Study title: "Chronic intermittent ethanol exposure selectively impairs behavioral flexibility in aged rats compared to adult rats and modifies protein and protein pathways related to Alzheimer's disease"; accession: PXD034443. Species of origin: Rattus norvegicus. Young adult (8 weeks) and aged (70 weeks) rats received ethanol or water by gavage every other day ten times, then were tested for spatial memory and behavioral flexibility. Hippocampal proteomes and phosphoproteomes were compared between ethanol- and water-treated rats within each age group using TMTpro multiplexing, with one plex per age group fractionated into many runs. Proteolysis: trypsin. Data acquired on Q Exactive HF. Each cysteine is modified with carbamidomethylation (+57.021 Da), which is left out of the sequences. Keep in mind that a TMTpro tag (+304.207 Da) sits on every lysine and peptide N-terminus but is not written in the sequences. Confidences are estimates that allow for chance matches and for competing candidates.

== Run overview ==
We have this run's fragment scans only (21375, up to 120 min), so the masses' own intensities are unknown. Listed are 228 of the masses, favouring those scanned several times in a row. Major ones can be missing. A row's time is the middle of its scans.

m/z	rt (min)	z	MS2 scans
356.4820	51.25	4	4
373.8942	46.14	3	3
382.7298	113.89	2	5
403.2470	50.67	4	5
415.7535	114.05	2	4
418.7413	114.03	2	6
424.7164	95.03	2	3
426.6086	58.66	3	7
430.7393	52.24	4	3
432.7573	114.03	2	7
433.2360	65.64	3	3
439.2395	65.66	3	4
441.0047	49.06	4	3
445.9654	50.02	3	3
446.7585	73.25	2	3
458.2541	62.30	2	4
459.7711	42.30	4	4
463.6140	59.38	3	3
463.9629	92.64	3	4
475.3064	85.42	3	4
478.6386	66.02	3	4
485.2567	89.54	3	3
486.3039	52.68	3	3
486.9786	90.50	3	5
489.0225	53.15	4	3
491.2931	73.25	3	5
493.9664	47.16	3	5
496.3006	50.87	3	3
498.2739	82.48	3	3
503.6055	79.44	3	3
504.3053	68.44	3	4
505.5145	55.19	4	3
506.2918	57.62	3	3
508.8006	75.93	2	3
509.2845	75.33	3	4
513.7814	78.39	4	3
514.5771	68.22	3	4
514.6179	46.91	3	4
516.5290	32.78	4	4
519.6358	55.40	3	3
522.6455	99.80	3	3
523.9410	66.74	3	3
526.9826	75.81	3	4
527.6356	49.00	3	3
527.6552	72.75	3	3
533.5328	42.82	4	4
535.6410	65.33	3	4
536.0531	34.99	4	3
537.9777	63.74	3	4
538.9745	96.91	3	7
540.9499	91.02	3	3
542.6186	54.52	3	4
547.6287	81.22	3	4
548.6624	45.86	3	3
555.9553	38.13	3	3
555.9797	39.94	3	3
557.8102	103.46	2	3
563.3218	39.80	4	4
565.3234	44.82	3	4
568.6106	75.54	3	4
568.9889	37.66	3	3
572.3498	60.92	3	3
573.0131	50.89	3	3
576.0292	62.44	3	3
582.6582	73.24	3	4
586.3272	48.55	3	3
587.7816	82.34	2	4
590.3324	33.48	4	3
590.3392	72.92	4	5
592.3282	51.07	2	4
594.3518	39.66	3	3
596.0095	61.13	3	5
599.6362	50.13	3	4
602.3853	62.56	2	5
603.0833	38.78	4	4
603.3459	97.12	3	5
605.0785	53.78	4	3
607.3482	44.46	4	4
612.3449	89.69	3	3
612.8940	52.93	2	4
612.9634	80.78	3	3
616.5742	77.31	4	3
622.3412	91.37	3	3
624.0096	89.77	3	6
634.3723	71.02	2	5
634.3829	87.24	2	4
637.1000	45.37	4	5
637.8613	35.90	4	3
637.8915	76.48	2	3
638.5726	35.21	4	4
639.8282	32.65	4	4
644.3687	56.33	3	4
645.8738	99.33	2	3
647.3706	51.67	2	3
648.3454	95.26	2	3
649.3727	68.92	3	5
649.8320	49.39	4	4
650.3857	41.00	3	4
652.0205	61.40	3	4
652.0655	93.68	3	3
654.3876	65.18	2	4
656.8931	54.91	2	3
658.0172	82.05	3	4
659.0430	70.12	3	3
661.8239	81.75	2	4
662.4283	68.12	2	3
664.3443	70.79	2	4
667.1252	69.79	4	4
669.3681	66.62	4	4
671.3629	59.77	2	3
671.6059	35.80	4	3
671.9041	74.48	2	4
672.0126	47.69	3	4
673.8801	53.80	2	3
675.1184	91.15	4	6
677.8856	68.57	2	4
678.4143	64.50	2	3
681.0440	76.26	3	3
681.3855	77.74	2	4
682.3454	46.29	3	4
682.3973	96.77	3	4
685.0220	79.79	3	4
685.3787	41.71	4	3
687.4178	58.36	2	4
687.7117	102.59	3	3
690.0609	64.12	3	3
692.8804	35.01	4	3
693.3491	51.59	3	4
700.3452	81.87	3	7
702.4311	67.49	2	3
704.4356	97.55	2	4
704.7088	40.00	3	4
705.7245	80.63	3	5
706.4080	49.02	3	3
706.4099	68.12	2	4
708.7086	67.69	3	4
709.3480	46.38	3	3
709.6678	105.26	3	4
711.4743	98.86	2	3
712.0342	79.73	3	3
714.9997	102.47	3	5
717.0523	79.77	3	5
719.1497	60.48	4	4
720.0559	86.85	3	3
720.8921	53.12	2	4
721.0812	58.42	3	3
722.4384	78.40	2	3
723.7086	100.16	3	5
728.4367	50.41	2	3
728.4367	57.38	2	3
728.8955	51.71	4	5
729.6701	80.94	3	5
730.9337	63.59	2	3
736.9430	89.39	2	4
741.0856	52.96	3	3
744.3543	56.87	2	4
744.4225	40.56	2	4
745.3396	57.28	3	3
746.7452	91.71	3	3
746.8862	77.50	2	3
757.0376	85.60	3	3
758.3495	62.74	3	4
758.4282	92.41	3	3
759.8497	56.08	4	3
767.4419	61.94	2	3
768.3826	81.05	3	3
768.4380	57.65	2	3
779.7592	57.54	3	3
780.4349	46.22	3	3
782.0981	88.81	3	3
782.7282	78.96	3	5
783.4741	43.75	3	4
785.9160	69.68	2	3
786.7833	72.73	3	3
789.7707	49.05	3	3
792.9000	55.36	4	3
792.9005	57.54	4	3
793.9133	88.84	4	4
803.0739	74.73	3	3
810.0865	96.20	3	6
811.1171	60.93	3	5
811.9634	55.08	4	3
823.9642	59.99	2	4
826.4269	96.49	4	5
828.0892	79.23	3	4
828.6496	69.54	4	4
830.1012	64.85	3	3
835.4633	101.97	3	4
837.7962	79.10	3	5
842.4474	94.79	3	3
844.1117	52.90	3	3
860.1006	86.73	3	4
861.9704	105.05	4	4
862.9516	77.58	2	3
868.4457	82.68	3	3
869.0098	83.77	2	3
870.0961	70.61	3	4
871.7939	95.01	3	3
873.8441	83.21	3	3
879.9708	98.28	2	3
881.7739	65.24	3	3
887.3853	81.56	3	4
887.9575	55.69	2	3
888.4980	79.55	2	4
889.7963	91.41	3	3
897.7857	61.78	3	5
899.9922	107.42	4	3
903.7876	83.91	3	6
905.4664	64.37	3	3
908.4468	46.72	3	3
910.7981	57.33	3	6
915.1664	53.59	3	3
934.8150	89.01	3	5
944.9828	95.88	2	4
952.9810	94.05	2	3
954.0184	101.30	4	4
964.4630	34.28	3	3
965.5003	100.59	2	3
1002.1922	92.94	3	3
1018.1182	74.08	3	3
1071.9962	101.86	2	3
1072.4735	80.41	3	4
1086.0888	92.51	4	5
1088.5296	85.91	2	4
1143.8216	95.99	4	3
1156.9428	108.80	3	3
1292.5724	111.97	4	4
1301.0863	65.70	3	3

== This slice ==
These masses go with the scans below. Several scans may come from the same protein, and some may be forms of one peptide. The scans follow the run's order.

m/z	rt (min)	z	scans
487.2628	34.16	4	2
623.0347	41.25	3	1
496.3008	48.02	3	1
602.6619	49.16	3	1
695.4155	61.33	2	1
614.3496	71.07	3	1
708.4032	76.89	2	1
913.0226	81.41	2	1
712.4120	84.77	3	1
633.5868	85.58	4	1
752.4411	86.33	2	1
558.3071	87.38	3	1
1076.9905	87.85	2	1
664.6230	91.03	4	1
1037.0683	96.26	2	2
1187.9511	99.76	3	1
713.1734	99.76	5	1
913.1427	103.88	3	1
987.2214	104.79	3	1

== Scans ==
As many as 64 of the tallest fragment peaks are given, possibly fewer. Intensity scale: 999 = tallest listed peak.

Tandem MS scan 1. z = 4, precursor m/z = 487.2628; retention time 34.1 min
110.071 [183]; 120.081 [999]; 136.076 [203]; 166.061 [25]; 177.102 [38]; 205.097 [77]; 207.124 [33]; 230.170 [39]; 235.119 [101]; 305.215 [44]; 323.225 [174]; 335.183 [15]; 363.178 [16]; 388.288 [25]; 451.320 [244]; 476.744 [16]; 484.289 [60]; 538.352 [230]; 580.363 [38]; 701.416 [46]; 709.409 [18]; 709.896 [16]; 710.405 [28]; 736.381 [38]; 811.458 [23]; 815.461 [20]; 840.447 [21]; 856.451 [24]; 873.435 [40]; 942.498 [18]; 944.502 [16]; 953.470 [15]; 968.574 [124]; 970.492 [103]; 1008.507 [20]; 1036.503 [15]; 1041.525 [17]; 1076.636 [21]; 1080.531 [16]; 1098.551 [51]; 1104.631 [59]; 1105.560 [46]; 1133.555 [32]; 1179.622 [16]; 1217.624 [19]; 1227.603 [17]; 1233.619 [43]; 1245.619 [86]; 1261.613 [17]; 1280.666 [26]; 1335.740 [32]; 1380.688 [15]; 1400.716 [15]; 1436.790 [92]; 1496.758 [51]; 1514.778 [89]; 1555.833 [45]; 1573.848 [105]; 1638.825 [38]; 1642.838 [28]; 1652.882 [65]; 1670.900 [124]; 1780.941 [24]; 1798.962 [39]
Suggested sequence: FGAPHTSENYSK
Conf.: very likely
Not ruled out: none in contention
Protein: Protein phosphatase 6, regulatory subunit 2 (Ppp6r2, A0A0G2JV49)
Peak annotations:
451.320  y1+
538.352  y2+
701.416  y3+
815.461  y4+
944.502  y5+
1245.619  b9+
1227.603  b9-H2O+
1217.624  a9+
207.124  internal PH-CO
235.119  internal PH
363.178  internal GAPH
110.071  Imm-H
120.081  Imm-F
136.076  Imm-Y
305.215  cleaved tag

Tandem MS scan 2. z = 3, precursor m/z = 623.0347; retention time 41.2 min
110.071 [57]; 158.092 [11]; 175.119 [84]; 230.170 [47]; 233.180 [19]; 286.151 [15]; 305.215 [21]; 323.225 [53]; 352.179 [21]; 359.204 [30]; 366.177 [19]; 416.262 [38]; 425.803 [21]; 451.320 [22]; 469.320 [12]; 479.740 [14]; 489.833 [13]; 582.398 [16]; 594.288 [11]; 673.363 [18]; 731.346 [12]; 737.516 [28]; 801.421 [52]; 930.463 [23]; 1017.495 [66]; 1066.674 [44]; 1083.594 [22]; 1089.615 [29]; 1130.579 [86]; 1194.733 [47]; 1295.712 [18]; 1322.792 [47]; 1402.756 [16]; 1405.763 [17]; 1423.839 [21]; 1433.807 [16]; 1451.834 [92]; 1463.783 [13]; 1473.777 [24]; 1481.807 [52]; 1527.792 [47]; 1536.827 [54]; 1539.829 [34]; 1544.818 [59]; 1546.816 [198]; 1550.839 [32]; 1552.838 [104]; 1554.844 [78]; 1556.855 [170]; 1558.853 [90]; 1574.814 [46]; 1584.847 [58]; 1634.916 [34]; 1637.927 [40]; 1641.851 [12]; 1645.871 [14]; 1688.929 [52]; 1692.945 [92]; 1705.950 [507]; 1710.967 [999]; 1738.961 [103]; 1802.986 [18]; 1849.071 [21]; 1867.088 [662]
Suggested sequence: KLSEQQELQR
Conf.: near certain
Not ruled out: none in contention
Protein: Spectrin repeat containing nuclear envelope protein 1 (Syne1, A0ABK0LEP2)
Peak annotations:
175.119  y1+
416.262  y3+
673.363  y5+
801.421  y6+
930.463  y7+
1017.495  y8+
1130.579  y9+
737.516  b1+
425.803  b2++
469.320  b3++
1066.674  b4+
1194.733  b5+
1322.792  b6+
1451.834  b7+
158.092  y1-NH3+
286.151  y2-NH3+
1423.839  a7+
1867.088  precursor+
305.215  cleaved tag

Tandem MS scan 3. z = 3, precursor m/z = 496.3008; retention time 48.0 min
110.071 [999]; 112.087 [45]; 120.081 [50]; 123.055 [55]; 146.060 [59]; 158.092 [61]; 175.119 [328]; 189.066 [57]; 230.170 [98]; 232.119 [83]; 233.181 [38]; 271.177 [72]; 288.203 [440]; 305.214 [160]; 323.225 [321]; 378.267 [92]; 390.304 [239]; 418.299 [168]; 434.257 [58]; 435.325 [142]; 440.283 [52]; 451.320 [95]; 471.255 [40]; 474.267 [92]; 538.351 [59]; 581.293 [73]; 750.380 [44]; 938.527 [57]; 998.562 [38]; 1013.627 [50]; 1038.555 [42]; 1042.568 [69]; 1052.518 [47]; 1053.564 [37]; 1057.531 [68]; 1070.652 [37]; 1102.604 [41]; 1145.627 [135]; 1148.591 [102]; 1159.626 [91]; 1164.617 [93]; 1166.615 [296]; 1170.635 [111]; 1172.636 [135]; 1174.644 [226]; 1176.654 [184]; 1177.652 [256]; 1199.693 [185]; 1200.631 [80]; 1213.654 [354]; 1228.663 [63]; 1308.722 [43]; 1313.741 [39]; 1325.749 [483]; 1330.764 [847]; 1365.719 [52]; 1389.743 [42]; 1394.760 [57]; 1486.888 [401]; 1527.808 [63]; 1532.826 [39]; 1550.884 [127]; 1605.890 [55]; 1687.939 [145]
Suggested sequence: KFEGELR
Conf.: very likely
Not ruled out: none in contention
Protein: Spectrin repeat containing nuclear envelope protein 1 (Syne1, A0ABK0LEP2)
Peak annotations:
175.119  y1+
288.203  y2+
474.267  y4+
750.380  y6+
1013.627  b3+
1070.652  b4+
1199.693  b5+
158.092  y1-NH3+
271.177  y2-NH3+
1486.888  precursor+
112.087  Imm-R-NH3
120.081  Imm-F
305.214  cleaved tag

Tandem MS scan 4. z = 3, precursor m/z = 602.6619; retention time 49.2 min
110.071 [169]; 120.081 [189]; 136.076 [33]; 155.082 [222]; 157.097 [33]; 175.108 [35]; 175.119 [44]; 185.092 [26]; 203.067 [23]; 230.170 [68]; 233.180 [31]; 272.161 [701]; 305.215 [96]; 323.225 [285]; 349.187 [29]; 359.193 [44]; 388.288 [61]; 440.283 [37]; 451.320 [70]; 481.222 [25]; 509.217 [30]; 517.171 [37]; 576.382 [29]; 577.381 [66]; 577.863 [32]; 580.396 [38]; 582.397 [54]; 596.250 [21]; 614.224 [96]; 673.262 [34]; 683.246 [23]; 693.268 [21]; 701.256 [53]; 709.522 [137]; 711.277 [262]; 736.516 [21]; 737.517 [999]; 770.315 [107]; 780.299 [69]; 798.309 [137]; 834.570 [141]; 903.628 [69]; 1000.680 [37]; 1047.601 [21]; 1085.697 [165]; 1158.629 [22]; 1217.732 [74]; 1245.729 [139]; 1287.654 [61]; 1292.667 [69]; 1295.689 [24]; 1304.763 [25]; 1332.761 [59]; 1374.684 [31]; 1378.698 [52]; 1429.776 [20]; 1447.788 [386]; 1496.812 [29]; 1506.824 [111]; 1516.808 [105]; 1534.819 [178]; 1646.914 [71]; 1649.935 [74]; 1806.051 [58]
Suggested sequence: KPPPGCSDSPGV
Conf.: near certain
Not ruled out: none in contention
Protein: non-specific serine/threonine protein kinase (Mark4, A0A8I6A623)
Peak annotations:
175.108  y2+
272.161  y3+
359.193  y4+
737.517  b1+
834.570  b2+
1085.697  b5+
1245.729  b6+
1332.761  b7+
1447.788  b8+
1534.819  b9+
157.097  y2-H2O+
1429.776  b8-H2O+
1516.808  b9-H2O+
709.522  a1+
903.628  a3+
1217.732  a6+
1304.763  a7+
1506.824  a9+
155.082  internal PG
185.092  internal SP
203.067  internal SD
349.187  internal PPPG
509.217  internal PPPGC
517.171  internal PGCSD
596.250  internal PPPGCS
614.224  internal PPGCSD
305.215  cleaved tag

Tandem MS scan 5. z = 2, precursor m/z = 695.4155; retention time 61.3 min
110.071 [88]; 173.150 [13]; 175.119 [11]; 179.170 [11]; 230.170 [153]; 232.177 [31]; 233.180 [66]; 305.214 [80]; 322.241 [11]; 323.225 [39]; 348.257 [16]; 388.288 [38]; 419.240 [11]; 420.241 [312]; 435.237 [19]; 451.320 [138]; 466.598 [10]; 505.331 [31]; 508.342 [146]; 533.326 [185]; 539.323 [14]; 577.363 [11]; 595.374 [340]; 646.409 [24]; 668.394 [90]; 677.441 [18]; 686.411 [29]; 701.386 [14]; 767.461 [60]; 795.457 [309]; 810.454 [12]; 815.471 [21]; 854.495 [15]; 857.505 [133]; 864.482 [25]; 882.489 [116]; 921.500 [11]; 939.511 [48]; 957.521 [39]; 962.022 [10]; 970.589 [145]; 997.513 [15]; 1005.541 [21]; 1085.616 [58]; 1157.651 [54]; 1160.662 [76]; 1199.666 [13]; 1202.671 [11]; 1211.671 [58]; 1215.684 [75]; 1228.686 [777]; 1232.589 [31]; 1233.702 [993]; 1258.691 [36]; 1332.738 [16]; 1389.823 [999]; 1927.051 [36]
Suggested sequence: DLYVSGK
Conf.: near certain
Not ruled out: none in contention
Protein: EH domain binding protein 1 (Ehbp1, F1LVX2)
Peak annotations:
451.320  y1+
508.342  y2+
595.374  y3+
857.505  y5+
970.589  y6+
420.241  b1+
533.326  b2+
795.457  b4+
882.489  b5+
939.511  b6+
577.363  y3-H2O+
864.482  b5-H2O+
921.500  b6-H2O+
505.331  a2+
668.394  a3+
767.461  a4+
854.495  a5+
686.411  precursor-H2O++
1389.823  precursor+
305.214  cleaved tag

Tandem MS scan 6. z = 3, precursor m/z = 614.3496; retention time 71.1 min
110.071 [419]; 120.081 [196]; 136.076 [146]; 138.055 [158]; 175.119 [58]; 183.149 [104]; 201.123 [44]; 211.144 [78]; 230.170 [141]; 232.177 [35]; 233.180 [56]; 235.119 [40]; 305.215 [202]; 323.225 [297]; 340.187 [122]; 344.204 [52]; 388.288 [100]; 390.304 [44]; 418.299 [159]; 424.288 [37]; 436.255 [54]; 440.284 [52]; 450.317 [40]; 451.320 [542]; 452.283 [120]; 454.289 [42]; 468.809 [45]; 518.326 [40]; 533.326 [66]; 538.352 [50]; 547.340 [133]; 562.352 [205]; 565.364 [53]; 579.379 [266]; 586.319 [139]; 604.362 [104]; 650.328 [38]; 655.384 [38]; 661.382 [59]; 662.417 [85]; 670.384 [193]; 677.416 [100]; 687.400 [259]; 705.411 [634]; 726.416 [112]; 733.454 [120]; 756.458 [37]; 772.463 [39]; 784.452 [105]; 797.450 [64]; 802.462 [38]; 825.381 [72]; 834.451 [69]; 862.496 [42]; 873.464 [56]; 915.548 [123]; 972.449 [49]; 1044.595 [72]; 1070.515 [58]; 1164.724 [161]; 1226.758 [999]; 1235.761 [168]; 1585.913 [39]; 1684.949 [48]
Suggested sequence: IEGTPLEAM[Oxidation]QK
Conf.: near certain
Not ruled out: none in contention
Protein: NADH dehydrogenase [ubiquinone] 1 beta subcomplex subunit 3 (Ndufb3, A0A8I5Y9A4)
Peak annotations:
451.320  y1+
579.379  y2+
726.416  y3+
797.450  y4+
418.299  b1+
547.340  b2+
604.362  b3+
705.411  b4+
802.462  b5+
915.548  b6+
1044.595  b7+
562.352  y2-NH3+
662.417  y3-CH4SO+
733.454  y4-CH4SO+
862.496  y5-CH4SO+
687.400  b4-H2O+
784.452  b5-H2O+
390.304  a1+
677.416  a4+
340.187  internal PLE
305.215  cleaved tag

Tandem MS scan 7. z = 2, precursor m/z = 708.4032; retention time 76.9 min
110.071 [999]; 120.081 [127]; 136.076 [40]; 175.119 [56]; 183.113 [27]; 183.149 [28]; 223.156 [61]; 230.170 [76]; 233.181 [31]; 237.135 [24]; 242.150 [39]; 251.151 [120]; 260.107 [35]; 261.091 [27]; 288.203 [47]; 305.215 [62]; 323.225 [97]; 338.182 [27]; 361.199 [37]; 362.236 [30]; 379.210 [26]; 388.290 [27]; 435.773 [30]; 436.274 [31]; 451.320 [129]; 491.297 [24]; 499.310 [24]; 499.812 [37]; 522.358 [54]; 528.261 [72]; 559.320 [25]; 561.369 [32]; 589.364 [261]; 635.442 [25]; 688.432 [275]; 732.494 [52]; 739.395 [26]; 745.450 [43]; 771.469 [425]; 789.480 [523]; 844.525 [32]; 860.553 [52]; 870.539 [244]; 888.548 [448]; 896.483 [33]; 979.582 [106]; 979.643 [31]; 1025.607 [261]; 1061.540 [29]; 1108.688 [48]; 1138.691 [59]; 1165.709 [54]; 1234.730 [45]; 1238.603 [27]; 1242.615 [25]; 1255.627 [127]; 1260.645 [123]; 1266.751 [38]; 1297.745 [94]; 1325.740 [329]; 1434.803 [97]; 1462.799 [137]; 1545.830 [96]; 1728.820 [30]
Suggested sequence: GQVVTVHLQM
Conf.: near certain
Not ruled out: none in contention
Protein: Peptidyl-prolyl cis-trans isomerase FKBP8 (Fkbp8, Q3B7U9)
Peak annotations:
528.261  y4+
362.236  b1+
589.364  b3+
688.432  b4+
789.480  b5+
888.548  b6+
1025.607  b7+
1138.691  b8+
1266.751  b9+
260.107  y2-H2O+
261.091  y2-NH3+
771.469  b5-H2O+
870.539  b6-H2O+
561.369  a3+
860.553  a6+
223.156  internal HL-CO
237.135  internal VH
242.150  internal LQ
251.151  internal HL
338.182  internal TVH
379.210  internal HLQ
110.071  Imm-H
305.215  cleaved tag

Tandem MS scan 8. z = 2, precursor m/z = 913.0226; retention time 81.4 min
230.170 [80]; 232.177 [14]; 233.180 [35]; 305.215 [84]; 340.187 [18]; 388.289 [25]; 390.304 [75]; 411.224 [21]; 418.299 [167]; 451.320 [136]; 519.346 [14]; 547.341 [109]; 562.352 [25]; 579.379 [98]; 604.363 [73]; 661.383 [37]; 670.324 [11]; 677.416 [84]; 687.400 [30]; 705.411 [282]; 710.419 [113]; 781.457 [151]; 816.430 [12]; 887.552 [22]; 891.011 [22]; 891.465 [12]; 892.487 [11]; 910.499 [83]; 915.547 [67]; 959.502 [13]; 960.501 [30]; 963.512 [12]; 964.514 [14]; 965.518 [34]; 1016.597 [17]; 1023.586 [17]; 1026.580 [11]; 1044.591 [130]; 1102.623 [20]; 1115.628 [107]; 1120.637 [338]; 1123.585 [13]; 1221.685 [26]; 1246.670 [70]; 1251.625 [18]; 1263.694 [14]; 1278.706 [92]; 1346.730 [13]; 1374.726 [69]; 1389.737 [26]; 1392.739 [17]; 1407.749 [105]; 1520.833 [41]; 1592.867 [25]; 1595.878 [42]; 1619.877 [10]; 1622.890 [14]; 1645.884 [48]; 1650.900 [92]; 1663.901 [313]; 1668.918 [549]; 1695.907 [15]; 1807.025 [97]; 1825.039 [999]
Against scan 6, this peptide measures about 16.00 Da lighter. The peaks in common include scan 6's b1+, b2+, b3+, b4+, b6+, b7+, y1+ and y2+. Moved by the same mass: scan 6's y3+ to 710.419, y4+ to 781.457.
Suggested sequence: IEGTPLEAMQK
Conf.: near certain
Not ruled out: none in contention
Protein: NADH dehydrogenase [ubiquinone] 1 beta subcomplex subunit 3 (Ndufb3, A0A8I5Y9A4)
Peak annotations:
451.320  y1+
579.379  y2+
710.419  y3+
781.457  y4+
910.499  y5+
1023.586  y6+
1120.637  y7+
1221.685  y8+
1278.706  y9+
1407.749  y10+
418.299  b1+
547.341  b2+
604.363  b3+
705.411  b4+
915.547  b6+
1044.591  b7+
1115.628  b8+
1246.670  b9+
1374.726  b10+
562.352  y2-NH3+
892.487  y5-H2O+
1102.623  y7-H2O+
1389.737  y10-H2O+
687.400  b4-H2O+
1026.580  b7-H2O+
390.304  a1+
519.346  a2+
677.416  a4+
887.552  a6+
1016.597  a7+
1346.730  a10+
1825.039  precursor+
340.187  internal PLE
411.224  internal PLEA
670.324  internal PLEAMQ
305.215  cleaved tag

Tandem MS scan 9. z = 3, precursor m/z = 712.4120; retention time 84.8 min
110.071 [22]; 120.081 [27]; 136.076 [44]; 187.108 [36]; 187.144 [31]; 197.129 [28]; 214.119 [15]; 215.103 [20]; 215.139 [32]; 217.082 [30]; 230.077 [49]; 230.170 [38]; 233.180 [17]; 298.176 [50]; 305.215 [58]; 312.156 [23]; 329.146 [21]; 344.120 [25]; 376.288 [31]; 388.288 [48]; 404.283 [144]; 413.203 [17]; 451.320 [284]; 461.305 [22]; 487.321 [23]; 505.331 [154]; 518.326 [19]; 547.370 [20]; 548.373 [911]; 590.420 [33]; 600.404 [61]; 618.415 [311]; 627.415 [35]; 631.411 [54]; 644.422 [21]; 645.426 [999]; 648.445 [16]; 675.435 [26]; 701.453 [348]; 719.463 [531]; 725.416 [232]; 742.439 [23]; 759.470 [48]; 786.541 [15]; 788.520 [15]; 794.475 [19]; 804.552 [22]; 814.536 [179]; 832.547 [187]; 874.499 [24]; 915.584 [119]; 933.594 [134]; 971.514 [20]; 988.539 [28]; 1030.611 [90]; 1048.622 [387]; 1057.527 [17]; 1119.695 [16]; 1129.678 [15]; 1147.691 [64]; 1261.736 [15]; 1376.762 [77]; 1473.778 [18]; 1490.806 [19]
Suggested sequence: VTITLTDVNDNPPK
Conf.: near certain
Not ruled out: none in contention
Protein: Cadherin 11 (Cdh11, F1MAH6)
Peak annotations:
451.320  y1+
548.373  y2+
645.426  y3+
759.470  y4+
874.499  y5+
988.539  y6+
404.283  b1+
505.331  b2+
618.415  b3+
719.463  b4+
832.547  b5+
933.594  b6+
1048.622  b7+
1147.691  b8+
1261.736  b9+
1376.762  b10+
1490.806  b11+
627.415  y3-H2O+
742.439  y4-NH3+
971.514  y6-NH3+
487.321  b2-H2O+
600.404  b3-H2O+
701.453  b4-H2O+
814.536  b5-H2O+
915.584  b6-H2O+
1030.611  b7-H2O+
1129.678  b8-H2O+
1473.778  b11-NH3+
376.288  a1+
590.420  a3+
804.552  a5+
1119.695  a8+
187.108  internal DV-CO
187.144  internal TI-CO
197.129  internal TI-H2O
214.119  internal VN
215.103  internal DV
215.139  internal TI
217.082  internal TD
230.077  internal ND
329.146  internal DVN
344.120  internal NDN
305.215  cleaved tag

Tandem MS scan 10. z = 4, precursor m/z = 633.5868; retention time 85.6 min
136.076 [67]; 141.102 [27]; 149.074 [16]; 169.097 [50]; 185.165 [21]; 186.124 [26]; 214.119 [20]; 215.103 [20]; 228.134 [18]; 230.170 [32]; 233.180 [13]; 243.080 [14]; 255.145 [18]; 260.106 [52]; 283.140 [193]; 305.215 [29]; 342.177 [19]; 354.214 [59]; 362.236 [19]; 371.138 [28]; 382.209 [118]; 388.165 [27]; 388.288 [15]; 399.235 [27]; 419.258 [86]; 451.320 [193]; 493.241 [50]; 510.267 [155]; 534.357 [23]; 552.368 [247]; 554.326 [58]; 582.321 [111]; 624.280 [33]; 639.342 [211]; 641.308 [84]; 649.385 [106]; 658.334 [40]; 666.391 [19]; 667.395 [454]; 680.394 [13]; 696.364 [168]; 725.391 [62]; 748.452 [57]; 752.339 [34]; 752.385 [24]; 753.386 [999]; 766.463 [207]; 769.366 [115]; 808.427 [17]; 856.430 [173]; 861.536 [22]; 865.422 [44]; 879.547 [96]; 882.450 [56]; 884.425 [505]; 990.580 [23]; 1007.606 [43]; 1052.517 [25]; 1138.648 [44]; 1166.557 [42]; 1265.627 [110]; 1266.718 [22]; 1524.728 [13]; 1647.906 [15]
Suggested sequence: GGYGGGMPANVQMQLVDTK
Conf.: near certain
Not ruled out: none in contention
Protein: CDC42 small effector protein 2 (Cdc42se2, A1L1K4)
Peak annotations:
451.320  y1+
552.368  y2+
667.395  y3+
766.463  y4+
879.547  y5+
1007.606  y6+
1138.648  y7+
1647.906  y12+
362.236  b1+
419.258  b2+
582.321  b3+
639.342  b4+
696.364  b5+
753.386  b6+
884.425  b7+
1052.517  b9+
1166.557  b10+
1265.627  b11+
1524.728  b13+
534.357  y2-H2O+
649.385  y3-H2O+
748.452  y4-H2O+
861.536  y5-H2O+
990.580  y6-NH3+
554.326  a3+
725.391  a6+
856.430  a7+
141.102  internal PA-CO
169.097  internal PA
186.124  internal NV-CO
214.119  internal NV
215.103  internal VD
228.134  internal VQ
260.106  internal QM
283.140  internal PAN
342.177  internal NVQ
382.209  internal PANV
388.165  internal QMQ
510.267  internal PANVQ
641.308  internal PANVQM
136.076  Imm-Y
305.215  cleaved tag

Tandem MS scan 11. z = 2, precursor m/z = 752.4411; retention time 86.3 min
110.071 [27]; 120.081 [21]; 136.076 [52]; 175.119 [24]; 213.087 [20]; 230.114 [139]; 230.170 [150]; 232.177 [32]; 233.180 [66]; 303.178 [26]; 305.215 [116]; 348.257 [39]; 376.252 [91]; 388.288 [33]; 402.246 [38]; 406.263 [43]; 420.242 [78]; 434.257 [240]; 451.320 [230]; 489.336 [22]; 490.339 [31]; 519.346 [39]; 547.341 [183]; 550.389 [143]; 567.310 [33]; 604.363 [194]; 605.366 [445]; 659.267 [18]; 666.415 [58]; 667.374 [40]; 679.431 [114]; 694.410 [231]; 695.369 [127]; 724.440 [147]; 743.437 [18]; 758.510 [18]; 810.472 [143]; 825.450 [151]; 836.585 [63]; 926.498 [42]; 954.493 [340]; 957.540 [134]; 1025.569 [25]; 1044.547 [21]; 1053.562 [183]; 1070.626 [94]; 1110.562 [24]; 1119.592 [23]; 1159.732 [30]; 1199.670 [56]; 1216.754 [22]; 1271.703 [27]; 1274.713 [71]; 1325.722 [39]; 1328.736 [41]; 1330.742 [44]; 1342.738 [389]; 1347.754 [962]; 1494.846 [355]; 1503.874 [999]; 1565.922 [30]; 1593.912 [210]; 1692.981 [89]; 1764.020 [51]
Suggested sequence: ELFMEVK
Conf.: near certain
Not ruled out: none in contention
Protein: Spectrin repeat containing nuclear envelope protein 1 (Syne1, A0ABK0LEP2)
Peak annotations:
451.320  y1+
550.389  y2+
679.431  y3+
810.472  y4+
957.540  y5+
1070.626  y6+
434.257  b1+
547.341  b2+
694.410  b3+
825.450  b4+
954.493  b5+
1053.562  b6+
406.263  a1+
519.346  a2+
666.415  a3+
926.498  a5+
1025.569  a6+
743.437  precursor-H2O++
1503.874  precursor+
120.081  Imm-F
305.215  cleaved tag

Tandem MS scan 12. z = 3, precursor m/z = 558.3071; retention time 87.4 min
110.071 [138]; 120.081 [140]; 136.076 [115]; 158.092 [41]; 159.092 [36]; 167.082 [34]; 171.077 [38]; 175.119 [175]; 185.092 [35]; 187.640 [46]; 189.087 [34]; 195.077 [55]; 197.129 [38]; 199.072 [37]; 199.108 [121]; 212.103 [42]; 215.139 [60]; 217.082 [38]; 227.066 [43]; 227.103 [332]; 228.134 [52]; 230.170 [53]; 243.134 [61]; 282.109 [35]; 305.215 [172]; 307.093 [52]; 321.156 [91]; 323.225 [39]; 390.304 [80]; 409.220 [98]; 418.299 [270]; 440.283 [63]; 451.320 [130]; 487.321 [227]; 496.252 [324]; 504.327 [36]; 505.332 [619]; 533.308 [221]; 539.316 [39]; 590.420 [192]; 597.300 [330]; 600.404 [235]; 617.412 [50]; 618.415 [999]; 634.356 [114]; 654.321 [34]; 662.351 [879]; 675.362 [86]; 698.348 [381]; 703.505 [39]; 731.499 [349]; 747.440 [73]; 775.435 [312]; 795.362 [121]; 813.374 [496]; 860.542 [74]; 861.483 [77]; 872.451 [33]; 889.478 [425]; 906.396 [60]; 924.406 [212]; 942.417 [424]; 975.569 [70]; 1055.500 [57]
Suggested sequence: ISLLEDTTSAYR
Conf.: near certain
Not ruled out: none in contention
Protein: Spectrin repeat containing nuclear envelope protein 1 (Syne1, A0ABK0LEP2)
Peak annotations:
175.119  y1+
409.220  y3+
496.252  y4+
597.300  y5+
698.348  y6+
813.374  y7+
942.417  y8+
1055.500  y9+
418.299  b1+
505.332  b2+
618.415  b3+
731.499  b4+
860.542  b5+
975.569  b6+
158.092  y1-NH3+
321.156  y2-NH3+
795.362  y7-H2O+
924.406  y8-H2O+
487.321  b2-H2O+
600.404  b3-H2O+
390.304  a1+
590.420  a3+
703.505  a4+
171.077  internal TS-H2O
189.087  internal TS
199.072  internal DT-H2O
215.139  internal LE-CO
217.082  internal DT
243.134  internal LE
136.076  Imm-Y
305.215  cleaved tag

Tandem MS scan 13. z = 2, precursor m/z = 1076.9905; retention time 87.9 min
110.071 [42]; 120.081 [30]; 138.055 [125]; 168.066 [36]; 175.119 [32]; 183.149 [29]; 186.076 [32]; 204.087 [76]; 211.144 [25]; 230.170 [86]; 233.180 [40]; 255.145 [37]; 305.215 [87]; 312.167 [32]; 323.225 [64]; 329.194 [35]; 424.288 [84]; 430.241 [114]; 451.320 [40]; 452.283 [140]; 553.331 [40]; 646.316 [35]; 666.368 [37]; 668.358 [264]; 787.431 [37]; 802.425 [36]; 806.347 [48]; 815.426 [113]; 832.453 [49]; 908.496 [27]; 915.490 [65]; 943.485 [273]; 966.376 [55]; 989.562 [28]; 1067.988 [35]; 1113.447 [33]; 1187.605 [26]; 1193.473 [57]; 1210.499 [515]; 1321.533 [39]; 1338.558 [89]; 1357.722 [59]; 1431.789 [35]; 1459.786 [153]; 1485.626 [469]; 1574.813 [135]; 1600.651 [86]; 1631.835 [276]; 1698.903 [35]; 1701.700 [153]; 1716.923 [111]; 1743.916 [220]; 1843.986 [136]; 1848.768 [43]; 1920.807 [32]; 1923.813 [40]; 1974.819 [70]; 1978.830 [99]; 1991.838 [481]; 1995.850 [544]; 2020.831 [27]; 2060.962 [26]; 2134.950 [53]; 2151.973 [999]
Suggested sequence: FTDFQPFCCSETGPR
Conf.: near certain
Not ruled out: none in contention
Protein: Protein phosphatase 6, regulatory subunit 2 (Ppp6r2, A0A0G2JV49)
Peak annotations:
175.119  y1+
329.194  y3+
430.241  y4+
646.316  y6+
806.347  y7+
966.376  y8+
1113.447  y9+
1210.499  y10+
1338.558  y11+
1485.626  y12+
1600.651  y13+
1701.700  y14+
452.283  b1+
553.331  b2+
668.358  b3+
815.426  b4+
943.485  b5+
1187.605  b7+
255.145  y2-NH3+
312.167  y3-NH3+
1193.473  y10-NH3+
1321.533  y11-NH3+
424.288  a1+
787.431  a4+
915.490  a5+
1067.988  precursor-H2O++
120.081  Imm-F
305.215  cleaved tag

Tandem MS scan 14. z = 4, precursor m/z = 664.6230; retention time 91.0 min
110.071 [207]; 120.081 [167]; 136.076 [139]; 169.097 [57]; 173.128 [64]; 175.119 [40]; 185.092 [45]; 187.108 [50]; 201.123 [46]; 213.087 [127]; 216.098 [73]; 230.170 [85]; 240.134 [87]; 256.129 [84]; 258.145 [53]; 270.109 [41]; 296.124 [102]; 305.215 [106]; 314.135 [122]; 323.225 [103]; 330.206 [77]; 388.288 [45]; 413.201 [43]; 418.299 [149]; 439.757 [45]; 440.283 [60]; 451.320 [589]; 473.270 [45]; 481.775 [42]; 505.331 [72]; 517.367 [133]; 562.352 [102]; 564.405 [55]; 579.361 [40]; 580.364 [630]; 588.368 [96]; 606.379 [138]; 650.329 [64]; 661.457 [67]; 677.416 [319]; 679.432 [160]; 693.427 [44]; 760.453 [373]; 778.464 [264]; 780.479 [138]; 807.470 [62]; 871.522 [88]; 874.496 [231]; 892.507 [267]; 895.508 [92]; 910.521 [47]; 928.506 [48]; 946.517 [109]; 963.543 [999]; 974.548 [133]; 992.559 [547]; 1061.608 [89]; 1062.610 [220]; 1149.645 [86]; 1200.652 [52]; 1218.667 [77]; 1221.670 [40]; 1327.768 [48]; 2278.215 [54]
Suggested sequence: ISTATNAVSSVVSAAPDTVEK
Conf.: near certain
Not ruled out: none in contention
Protein: Ankyrin-3 (Ank3, O70511)
Peak annotations:
451.320  y1+
580.364  y2+
679.432  y3+
780.479  y4+
895.508  y5+
992.559  y6+
1221.670  y9+
418.299  b1+
505.331  b2+
606.379  b3+
677.416  b4+
778.464  b5+
892.507  b6+
963.543  b7+
1062.610  b8+
1149.645  b9+
562.352  y2-H2O+
974.548  y6-H2O+
588.368  b3-H2O+
760.453  b5-H2O+
874.496  b6-H2O+
946.517  b7-NH3+
1218.667  b10-H2O+
169.097  internal AP
173.128  internal TV-CO
185.092  internal PD-CO
187.108  internal VS
201.123  internal TV
213.087  internal PD
216.098  internal TN
240.134  internal AAP
258.145  internal AVS
296.124  internal PDT-H2O
314.135  internal PDT
413.201  internal PDTV
305.215  cleaved tag

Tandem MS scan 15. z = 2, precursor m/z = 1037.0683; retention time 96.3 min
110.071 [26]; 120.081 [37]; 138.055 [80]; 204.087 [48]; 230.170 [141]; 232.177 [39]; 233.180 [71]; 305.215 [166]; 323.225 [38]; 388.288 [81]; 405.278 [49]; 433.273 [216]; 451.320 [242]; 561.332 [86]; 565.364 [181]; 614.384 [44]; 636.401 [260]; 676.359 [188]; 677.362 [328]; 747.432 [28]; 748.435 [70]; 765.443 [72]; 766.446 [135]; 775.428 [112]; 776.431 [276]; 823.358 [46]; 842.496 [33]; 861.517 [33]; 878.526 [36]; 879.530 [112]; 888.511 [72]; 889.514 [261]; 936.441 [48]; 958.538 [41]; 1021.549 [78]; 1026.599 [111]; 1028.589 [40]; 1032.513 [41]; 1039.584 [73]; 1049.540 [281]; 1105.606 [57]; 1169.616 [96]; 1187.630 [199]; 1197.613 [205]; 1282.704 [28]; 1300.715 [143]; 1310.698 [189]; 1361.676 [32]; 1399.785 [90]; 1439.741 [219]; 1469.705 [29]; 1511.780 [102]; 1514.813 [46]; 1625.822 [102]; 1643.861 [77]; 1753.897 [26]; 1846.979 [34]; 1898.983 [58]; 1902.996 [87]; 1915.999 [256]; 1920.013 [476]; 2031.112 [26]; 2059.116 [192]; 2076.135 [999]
Suggested sequence: QQDVLCFLEANK
Conf.: near certain
Not ruled out: none in contention
Protein: SH3 domain-binding glutamic acid-rich-like protein 1 (Sh3bgrl, A0A8I6GHH3)
Peak annotations:
451.320  y1+
565.364  y2+
636.401  y3+
765.443  y4+
878.526  y5+
433.273  b1+
561.332  b2+
676.359  b3+
775.428  b4+
888.511  b5+
747.432  y4-H2O+
405.278  a1+
120.081  Imm-F
305.215  cleaved tag

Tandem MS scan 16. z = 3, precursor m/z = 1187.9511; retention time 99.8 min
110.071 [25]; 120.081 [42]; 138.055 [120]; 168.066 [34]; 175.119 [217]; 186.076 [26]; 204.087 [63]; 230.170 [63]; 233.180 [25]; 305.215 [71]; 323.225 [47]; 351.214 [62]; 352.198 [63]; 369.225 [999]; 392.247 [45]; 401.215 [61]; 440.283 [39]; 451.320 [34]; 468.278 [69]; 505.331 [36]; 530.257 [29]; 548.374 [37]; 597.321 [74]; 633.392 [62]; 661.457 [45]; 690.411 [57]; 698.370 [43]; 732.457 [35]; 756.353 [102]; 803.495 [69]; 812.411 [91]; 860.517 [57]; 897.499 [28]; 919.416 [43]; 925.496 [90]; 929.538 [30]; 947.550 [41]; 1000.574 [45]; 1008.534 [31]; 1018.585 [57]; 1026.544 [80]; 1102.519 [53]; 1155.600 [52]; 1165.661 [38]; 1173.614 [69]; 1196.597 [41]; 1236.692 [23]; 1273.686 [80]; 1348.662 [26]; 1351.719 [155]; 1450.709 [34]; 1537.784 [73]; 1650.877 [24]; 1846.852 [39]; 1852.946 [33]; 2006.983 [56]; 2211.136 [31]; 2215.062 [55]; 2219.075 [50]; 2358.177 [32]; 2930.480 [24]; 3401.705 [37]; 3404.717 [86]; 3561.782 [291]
Suggested sequence: SLQGLGSAFADTSGIAMIADKYPEEPER
Conf.: near certain
Not ruled out: none in contention
Protein: Vesicular acetylcholine transporter (Slc18a3, Q62666)
Peak annotations:
175.119  y1+
401.215  y3+
530.257  y4+
756.353  y6+
919.416  y7+
1537.784  y10+
1650.877  y11+
1852.946  y13+
392.247  b1+
505.331  b2+
633.392  b3+
690.411  b4+
803.495  b5+
860.517  b6+
947.550  b7+
1018.585  b8+
1165.661  b9+
1236.692  b10+
1351.719  b11+
2211.136  b20+
929.538  b7-H2O+
1000.574  b8-H2O+
732.457  internal IADK
120.081  Imm-F
305.215  cleaved tag
Probable second peptide in the scan: YETNLTFVGCVGMLDPPR, 2+, precursor 1187.10. Ions: y3+ 369.225, b2+ 597.321, b3+ 698.370, b4+ 812.411, b5+ 925.496, b6+ 1026.544, b7+ 1173.614

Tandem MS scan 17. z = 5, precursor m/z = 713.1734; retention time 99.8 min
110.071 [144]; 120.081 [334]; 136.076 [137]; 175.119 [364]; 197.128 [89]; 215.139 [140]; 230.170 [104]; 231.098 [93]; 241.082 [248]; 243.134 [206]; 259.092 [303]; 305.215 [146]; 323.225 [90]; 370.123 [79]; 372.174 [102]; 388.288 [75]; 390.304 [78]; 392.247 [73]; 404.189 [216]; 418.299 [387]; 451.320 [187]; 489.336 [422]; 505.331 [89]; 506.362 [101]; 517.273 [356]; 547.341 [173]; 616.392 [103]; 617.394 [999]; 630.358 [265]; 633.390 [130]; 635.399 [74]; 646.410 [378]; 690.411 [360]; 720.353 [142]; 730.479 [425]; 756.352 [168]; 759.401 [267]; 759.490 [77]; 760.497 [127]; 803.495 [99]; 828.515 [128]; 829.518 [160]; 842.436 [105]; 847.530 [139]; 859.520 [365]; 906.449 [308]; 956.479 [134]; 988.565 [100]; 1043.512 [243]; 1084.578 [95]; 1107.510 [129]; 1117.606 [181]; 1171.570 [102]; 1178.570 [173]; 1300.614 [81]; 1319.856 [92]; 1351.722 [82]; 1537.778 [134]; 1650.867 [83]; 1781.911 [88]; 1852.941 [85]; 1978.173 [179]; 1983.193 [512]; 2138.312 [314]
The same neutral mass as scan 16, in a different charge state and at about the same time. Recurring here: scan 16's b4+, b5+, b11+, y1+, y6+, y10+, y11+ and y13+.
Suggested sequence: SLQGLGSAFADTSGIAMIADKYPEEPER
Conf.: very likely
Not ruled out: none in contention
Protein: Vesicular acetylcholine transporter (Slc18a3, Q62666)
Peak annotations:
175.119  y1+
756.352  y6+
1537.778  y10+
1650.867  y11+
1781.911  y12+
1852.941  y13+
392.247  b1+
505.331  b2+
633.390  b3+
690.411  b4+
803.495  b5+
1351.722  b11+
120.081  Imm-F
136.076  Imm-Y
305.215  cleaved tag

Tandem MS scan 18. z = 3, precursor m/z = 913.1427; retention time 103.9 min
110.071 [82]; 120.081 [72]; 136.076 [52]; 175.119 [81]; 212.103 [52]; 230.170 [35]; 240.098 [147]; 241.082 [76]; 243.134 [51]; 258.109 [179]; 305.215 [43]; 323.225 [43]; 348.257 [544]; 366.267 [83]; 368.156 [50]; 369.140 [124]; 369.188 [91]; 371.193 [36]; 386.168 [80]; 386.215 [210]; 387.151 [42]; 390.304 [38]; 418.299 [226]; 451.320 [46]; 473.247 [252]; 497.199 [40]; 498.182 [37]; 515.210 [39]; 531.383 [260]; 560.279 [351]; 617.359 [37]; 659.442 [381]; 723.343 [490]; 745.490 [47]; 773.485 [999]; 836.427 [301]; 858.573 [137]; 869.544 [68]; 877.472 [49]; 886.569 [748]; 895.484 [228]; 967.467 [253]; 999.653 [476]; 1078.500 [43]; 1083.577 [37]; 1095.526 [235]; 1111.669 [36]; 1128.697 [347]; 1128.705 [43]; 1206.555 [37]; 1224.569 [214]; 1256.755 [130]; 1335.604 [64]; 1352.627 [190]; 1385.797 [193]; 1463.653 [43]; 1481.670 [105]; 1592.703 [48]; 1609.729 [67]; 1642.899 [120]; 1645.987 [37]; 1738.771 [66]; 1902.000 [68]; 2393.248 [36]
Suggested sequence: LLQNILEQEQEQMLYSSPNR
Conf.: near certain
Not ruled out: none in contention
Protein: Spectrin repeat containing nuclear envelope protein 1 (Syne1, A0ABK0LEP2)
Peak annotations:
175.119  y1+
386.215  y3+
473.247  y4+
560.279  y5+
723.343  y6+
836.427  y7+
967.467  y8+
1095.526  y9+
1224.569  y10+
1352.627  y11+
1481.670  y12+
1609.729  y13+
1738.771  y14+
418.299  b1+
531.383  b2+
659.442  b3+
773.485  b4+
886.569  b5+
999.653  b6+
1128.697  b7+
1256.755  b8+
1385.797  b9+
1642.899  b11+
1902.000  b13+
369.188  y3-NH3+
1078.500  y9-NH3+
1206.555  y10-H2O+
1335.604  y11-NH3+
1463.653  y12-H2O+
1592.703  y13-NH3+
869.544  b5-NH3+
1111.669  b7-NH3+
390.304  a1+
745.490  a4+
858.573  a5+
212.103  internal PN
240.098  internal EQ-H2O
243.134  internal LE
258.109  internal EQ
368.156  internal QEQ-H2O
369.140  internal EQE-H2O
371.193  internal LEQ
386.168  internal QEQ
387.151  internal EQE
515.210  internal EQEQ
136.076  Imm-Y
305.215  cleaved tag

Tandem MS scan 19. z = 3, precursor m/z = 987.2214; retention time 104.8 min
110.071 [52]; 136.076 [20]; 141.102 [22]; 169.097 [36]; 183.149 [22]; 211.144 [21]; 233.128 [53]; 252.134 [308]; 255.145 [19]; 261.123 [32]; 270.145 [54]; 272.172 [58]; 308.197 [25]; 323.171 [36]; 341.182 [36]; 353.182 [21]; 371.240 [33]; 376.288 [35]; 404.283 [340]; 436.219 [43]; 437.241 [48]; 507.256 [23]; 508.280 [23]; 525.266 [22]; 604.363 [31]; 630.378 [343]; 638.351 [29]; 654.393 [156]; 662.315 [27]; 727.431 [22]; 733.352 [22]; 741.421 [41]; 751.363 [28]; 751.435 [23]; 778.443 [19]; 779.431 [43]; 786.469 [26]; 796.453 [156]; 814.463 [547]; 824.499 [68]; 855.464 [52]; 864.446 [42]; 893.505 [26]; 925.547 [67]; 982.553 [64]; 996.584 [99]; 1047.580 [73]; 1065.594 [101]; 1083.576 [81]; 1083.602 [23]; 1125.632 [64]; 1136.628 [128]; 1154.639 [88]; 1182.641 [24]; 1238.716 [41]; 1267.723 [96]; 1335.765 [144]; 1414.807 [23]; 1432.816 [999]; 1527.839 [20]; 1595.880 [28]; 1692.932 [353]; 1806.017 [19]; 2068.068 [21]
Suggested sequence: VPEPSPATALPYPPLEATGLPSVVPR
Conf.: near certain
Not ruled out: none in contention
Protein: VPS37B subunit of ESCRT-I (Vps37b, D3ZU64)
Peak annotations:
272.172  y2+
371.240  y3+
654.393  y6+
824.499  y8+
925.547  y9+
996.584  y10+
1125.632  y11+
1238.716  y12+
1335.765  y13+
1432.816  y14+
1595.880  y15+
1692.932  y16+
1806.017  y17+
404.283  b1+
630.378  b3+
727.431  b4+
814.463  b5+
982.553  b7+
1083.602  b8+
1154.639  b9+
1267.723  b10+
1527.839  b12+
255.145  y2-NH3+
1414.807  y14-H2O+
796.453  b5-H2O+
893.505  b6-H2O+
1065.594  b8-H2O+
1136.628  b9-H2O+
376.288  a1+
786.469  a5+
141.102  internal PA-CO
169.097  internal PA
183.149  internal LP-CO
211.144  internal LP
233.128  internal PY-CO
252.134  internal PAT-H2O
261.123  internal PY
270.145  internal PAT
308.197  internal PPL
341.182  internal PATA
353.182  internal PSPA
437.241  internal PPLE
508.280  internal PPLEA
525.266  internal PSPATA
136.076  Imm-Y

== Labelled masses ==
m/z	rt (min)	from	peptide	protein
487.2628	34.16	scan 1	FGAPHTSENYSK	Ppp6r2
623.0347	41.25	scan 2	KLSEQQELQR	Syne1
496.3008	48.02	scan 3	KFEGELR	Syne1
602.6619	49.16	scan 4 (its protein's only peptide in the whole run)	KPPPGCSDSPGV	Mark4 (rests on one peptide)
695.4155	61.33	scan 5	DLYVSGK	Ehbp1
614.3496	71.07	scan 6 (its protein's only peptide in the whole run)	IEGTPLEAM[Oxidation]QK	Ndufb3 (rests on one peptide)
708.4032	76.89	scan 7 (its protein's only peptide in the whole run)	GQVVTVHLQM	Fkbp8 (rests on one peptide)
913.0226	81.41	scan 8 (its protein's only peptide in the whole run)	IEGTPLEAMQK	Ndufb3 (rests on one peptide)
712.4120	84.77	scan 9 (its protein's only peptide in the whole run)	VTITLTDVNDNPPK	Cdh11 (rests on one peptide)
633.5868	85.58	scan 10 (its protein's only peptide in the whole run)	GGYGGGMPANVQMQLVDTK	Cdc42se2 (rests on one peptide)
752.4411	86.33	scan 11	ELFMEVK	Syne1
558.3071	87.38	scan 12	ISLLEDTTSAYR	Syne1
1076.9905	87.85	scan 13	FTDFQPFCCSETGPR	Ppp6r2
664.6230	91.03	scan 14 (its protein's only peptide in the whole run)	ISTATNAVSSVVSAAPDTVEK	Ank3 (rests on one peptide)
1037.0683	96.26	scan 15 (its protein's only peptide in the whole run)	QQDVLCFLEANK	Sh3bgrl (rests on one peptide)
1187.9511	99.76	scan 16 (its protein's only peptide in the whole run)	SLQGLGSAFADTSGIAMIADKYPEEPER	Slc18a3 (rests on one peptide)
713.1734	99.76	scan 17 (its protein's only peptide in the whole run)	SLQGLGSAFADTSGIAMIADKYPEEPER	Slc18a3 (rests on one peptide)
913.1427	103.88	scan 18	LLQNILEQEQEQMLYSSPNR	Syne1
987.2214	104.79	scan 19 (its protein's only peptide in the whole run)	VPEPSPATALPYPPLEATGLPSVVPR	Vps37b (rests on one peptide)

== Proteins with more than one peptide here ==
- Scans 1 and 13: 2 peptides of Protein phosphatase 6, regulatory subunit 2 (Ppp6r2, A0A0G2JV49). These scans cover residues 657-668 and 755-769 of its 949 residues.
- Scans 2, 3, 11, 12 and 18: 5 peptides of Spectrin repeat containing nuclear envelope protein 1 (Syne1, A0ABK0LEP2). These scans cover residues 682-688, 4758-4769, 5624-5630, 6315-6334 and 7928-7937 of its 8820 residues.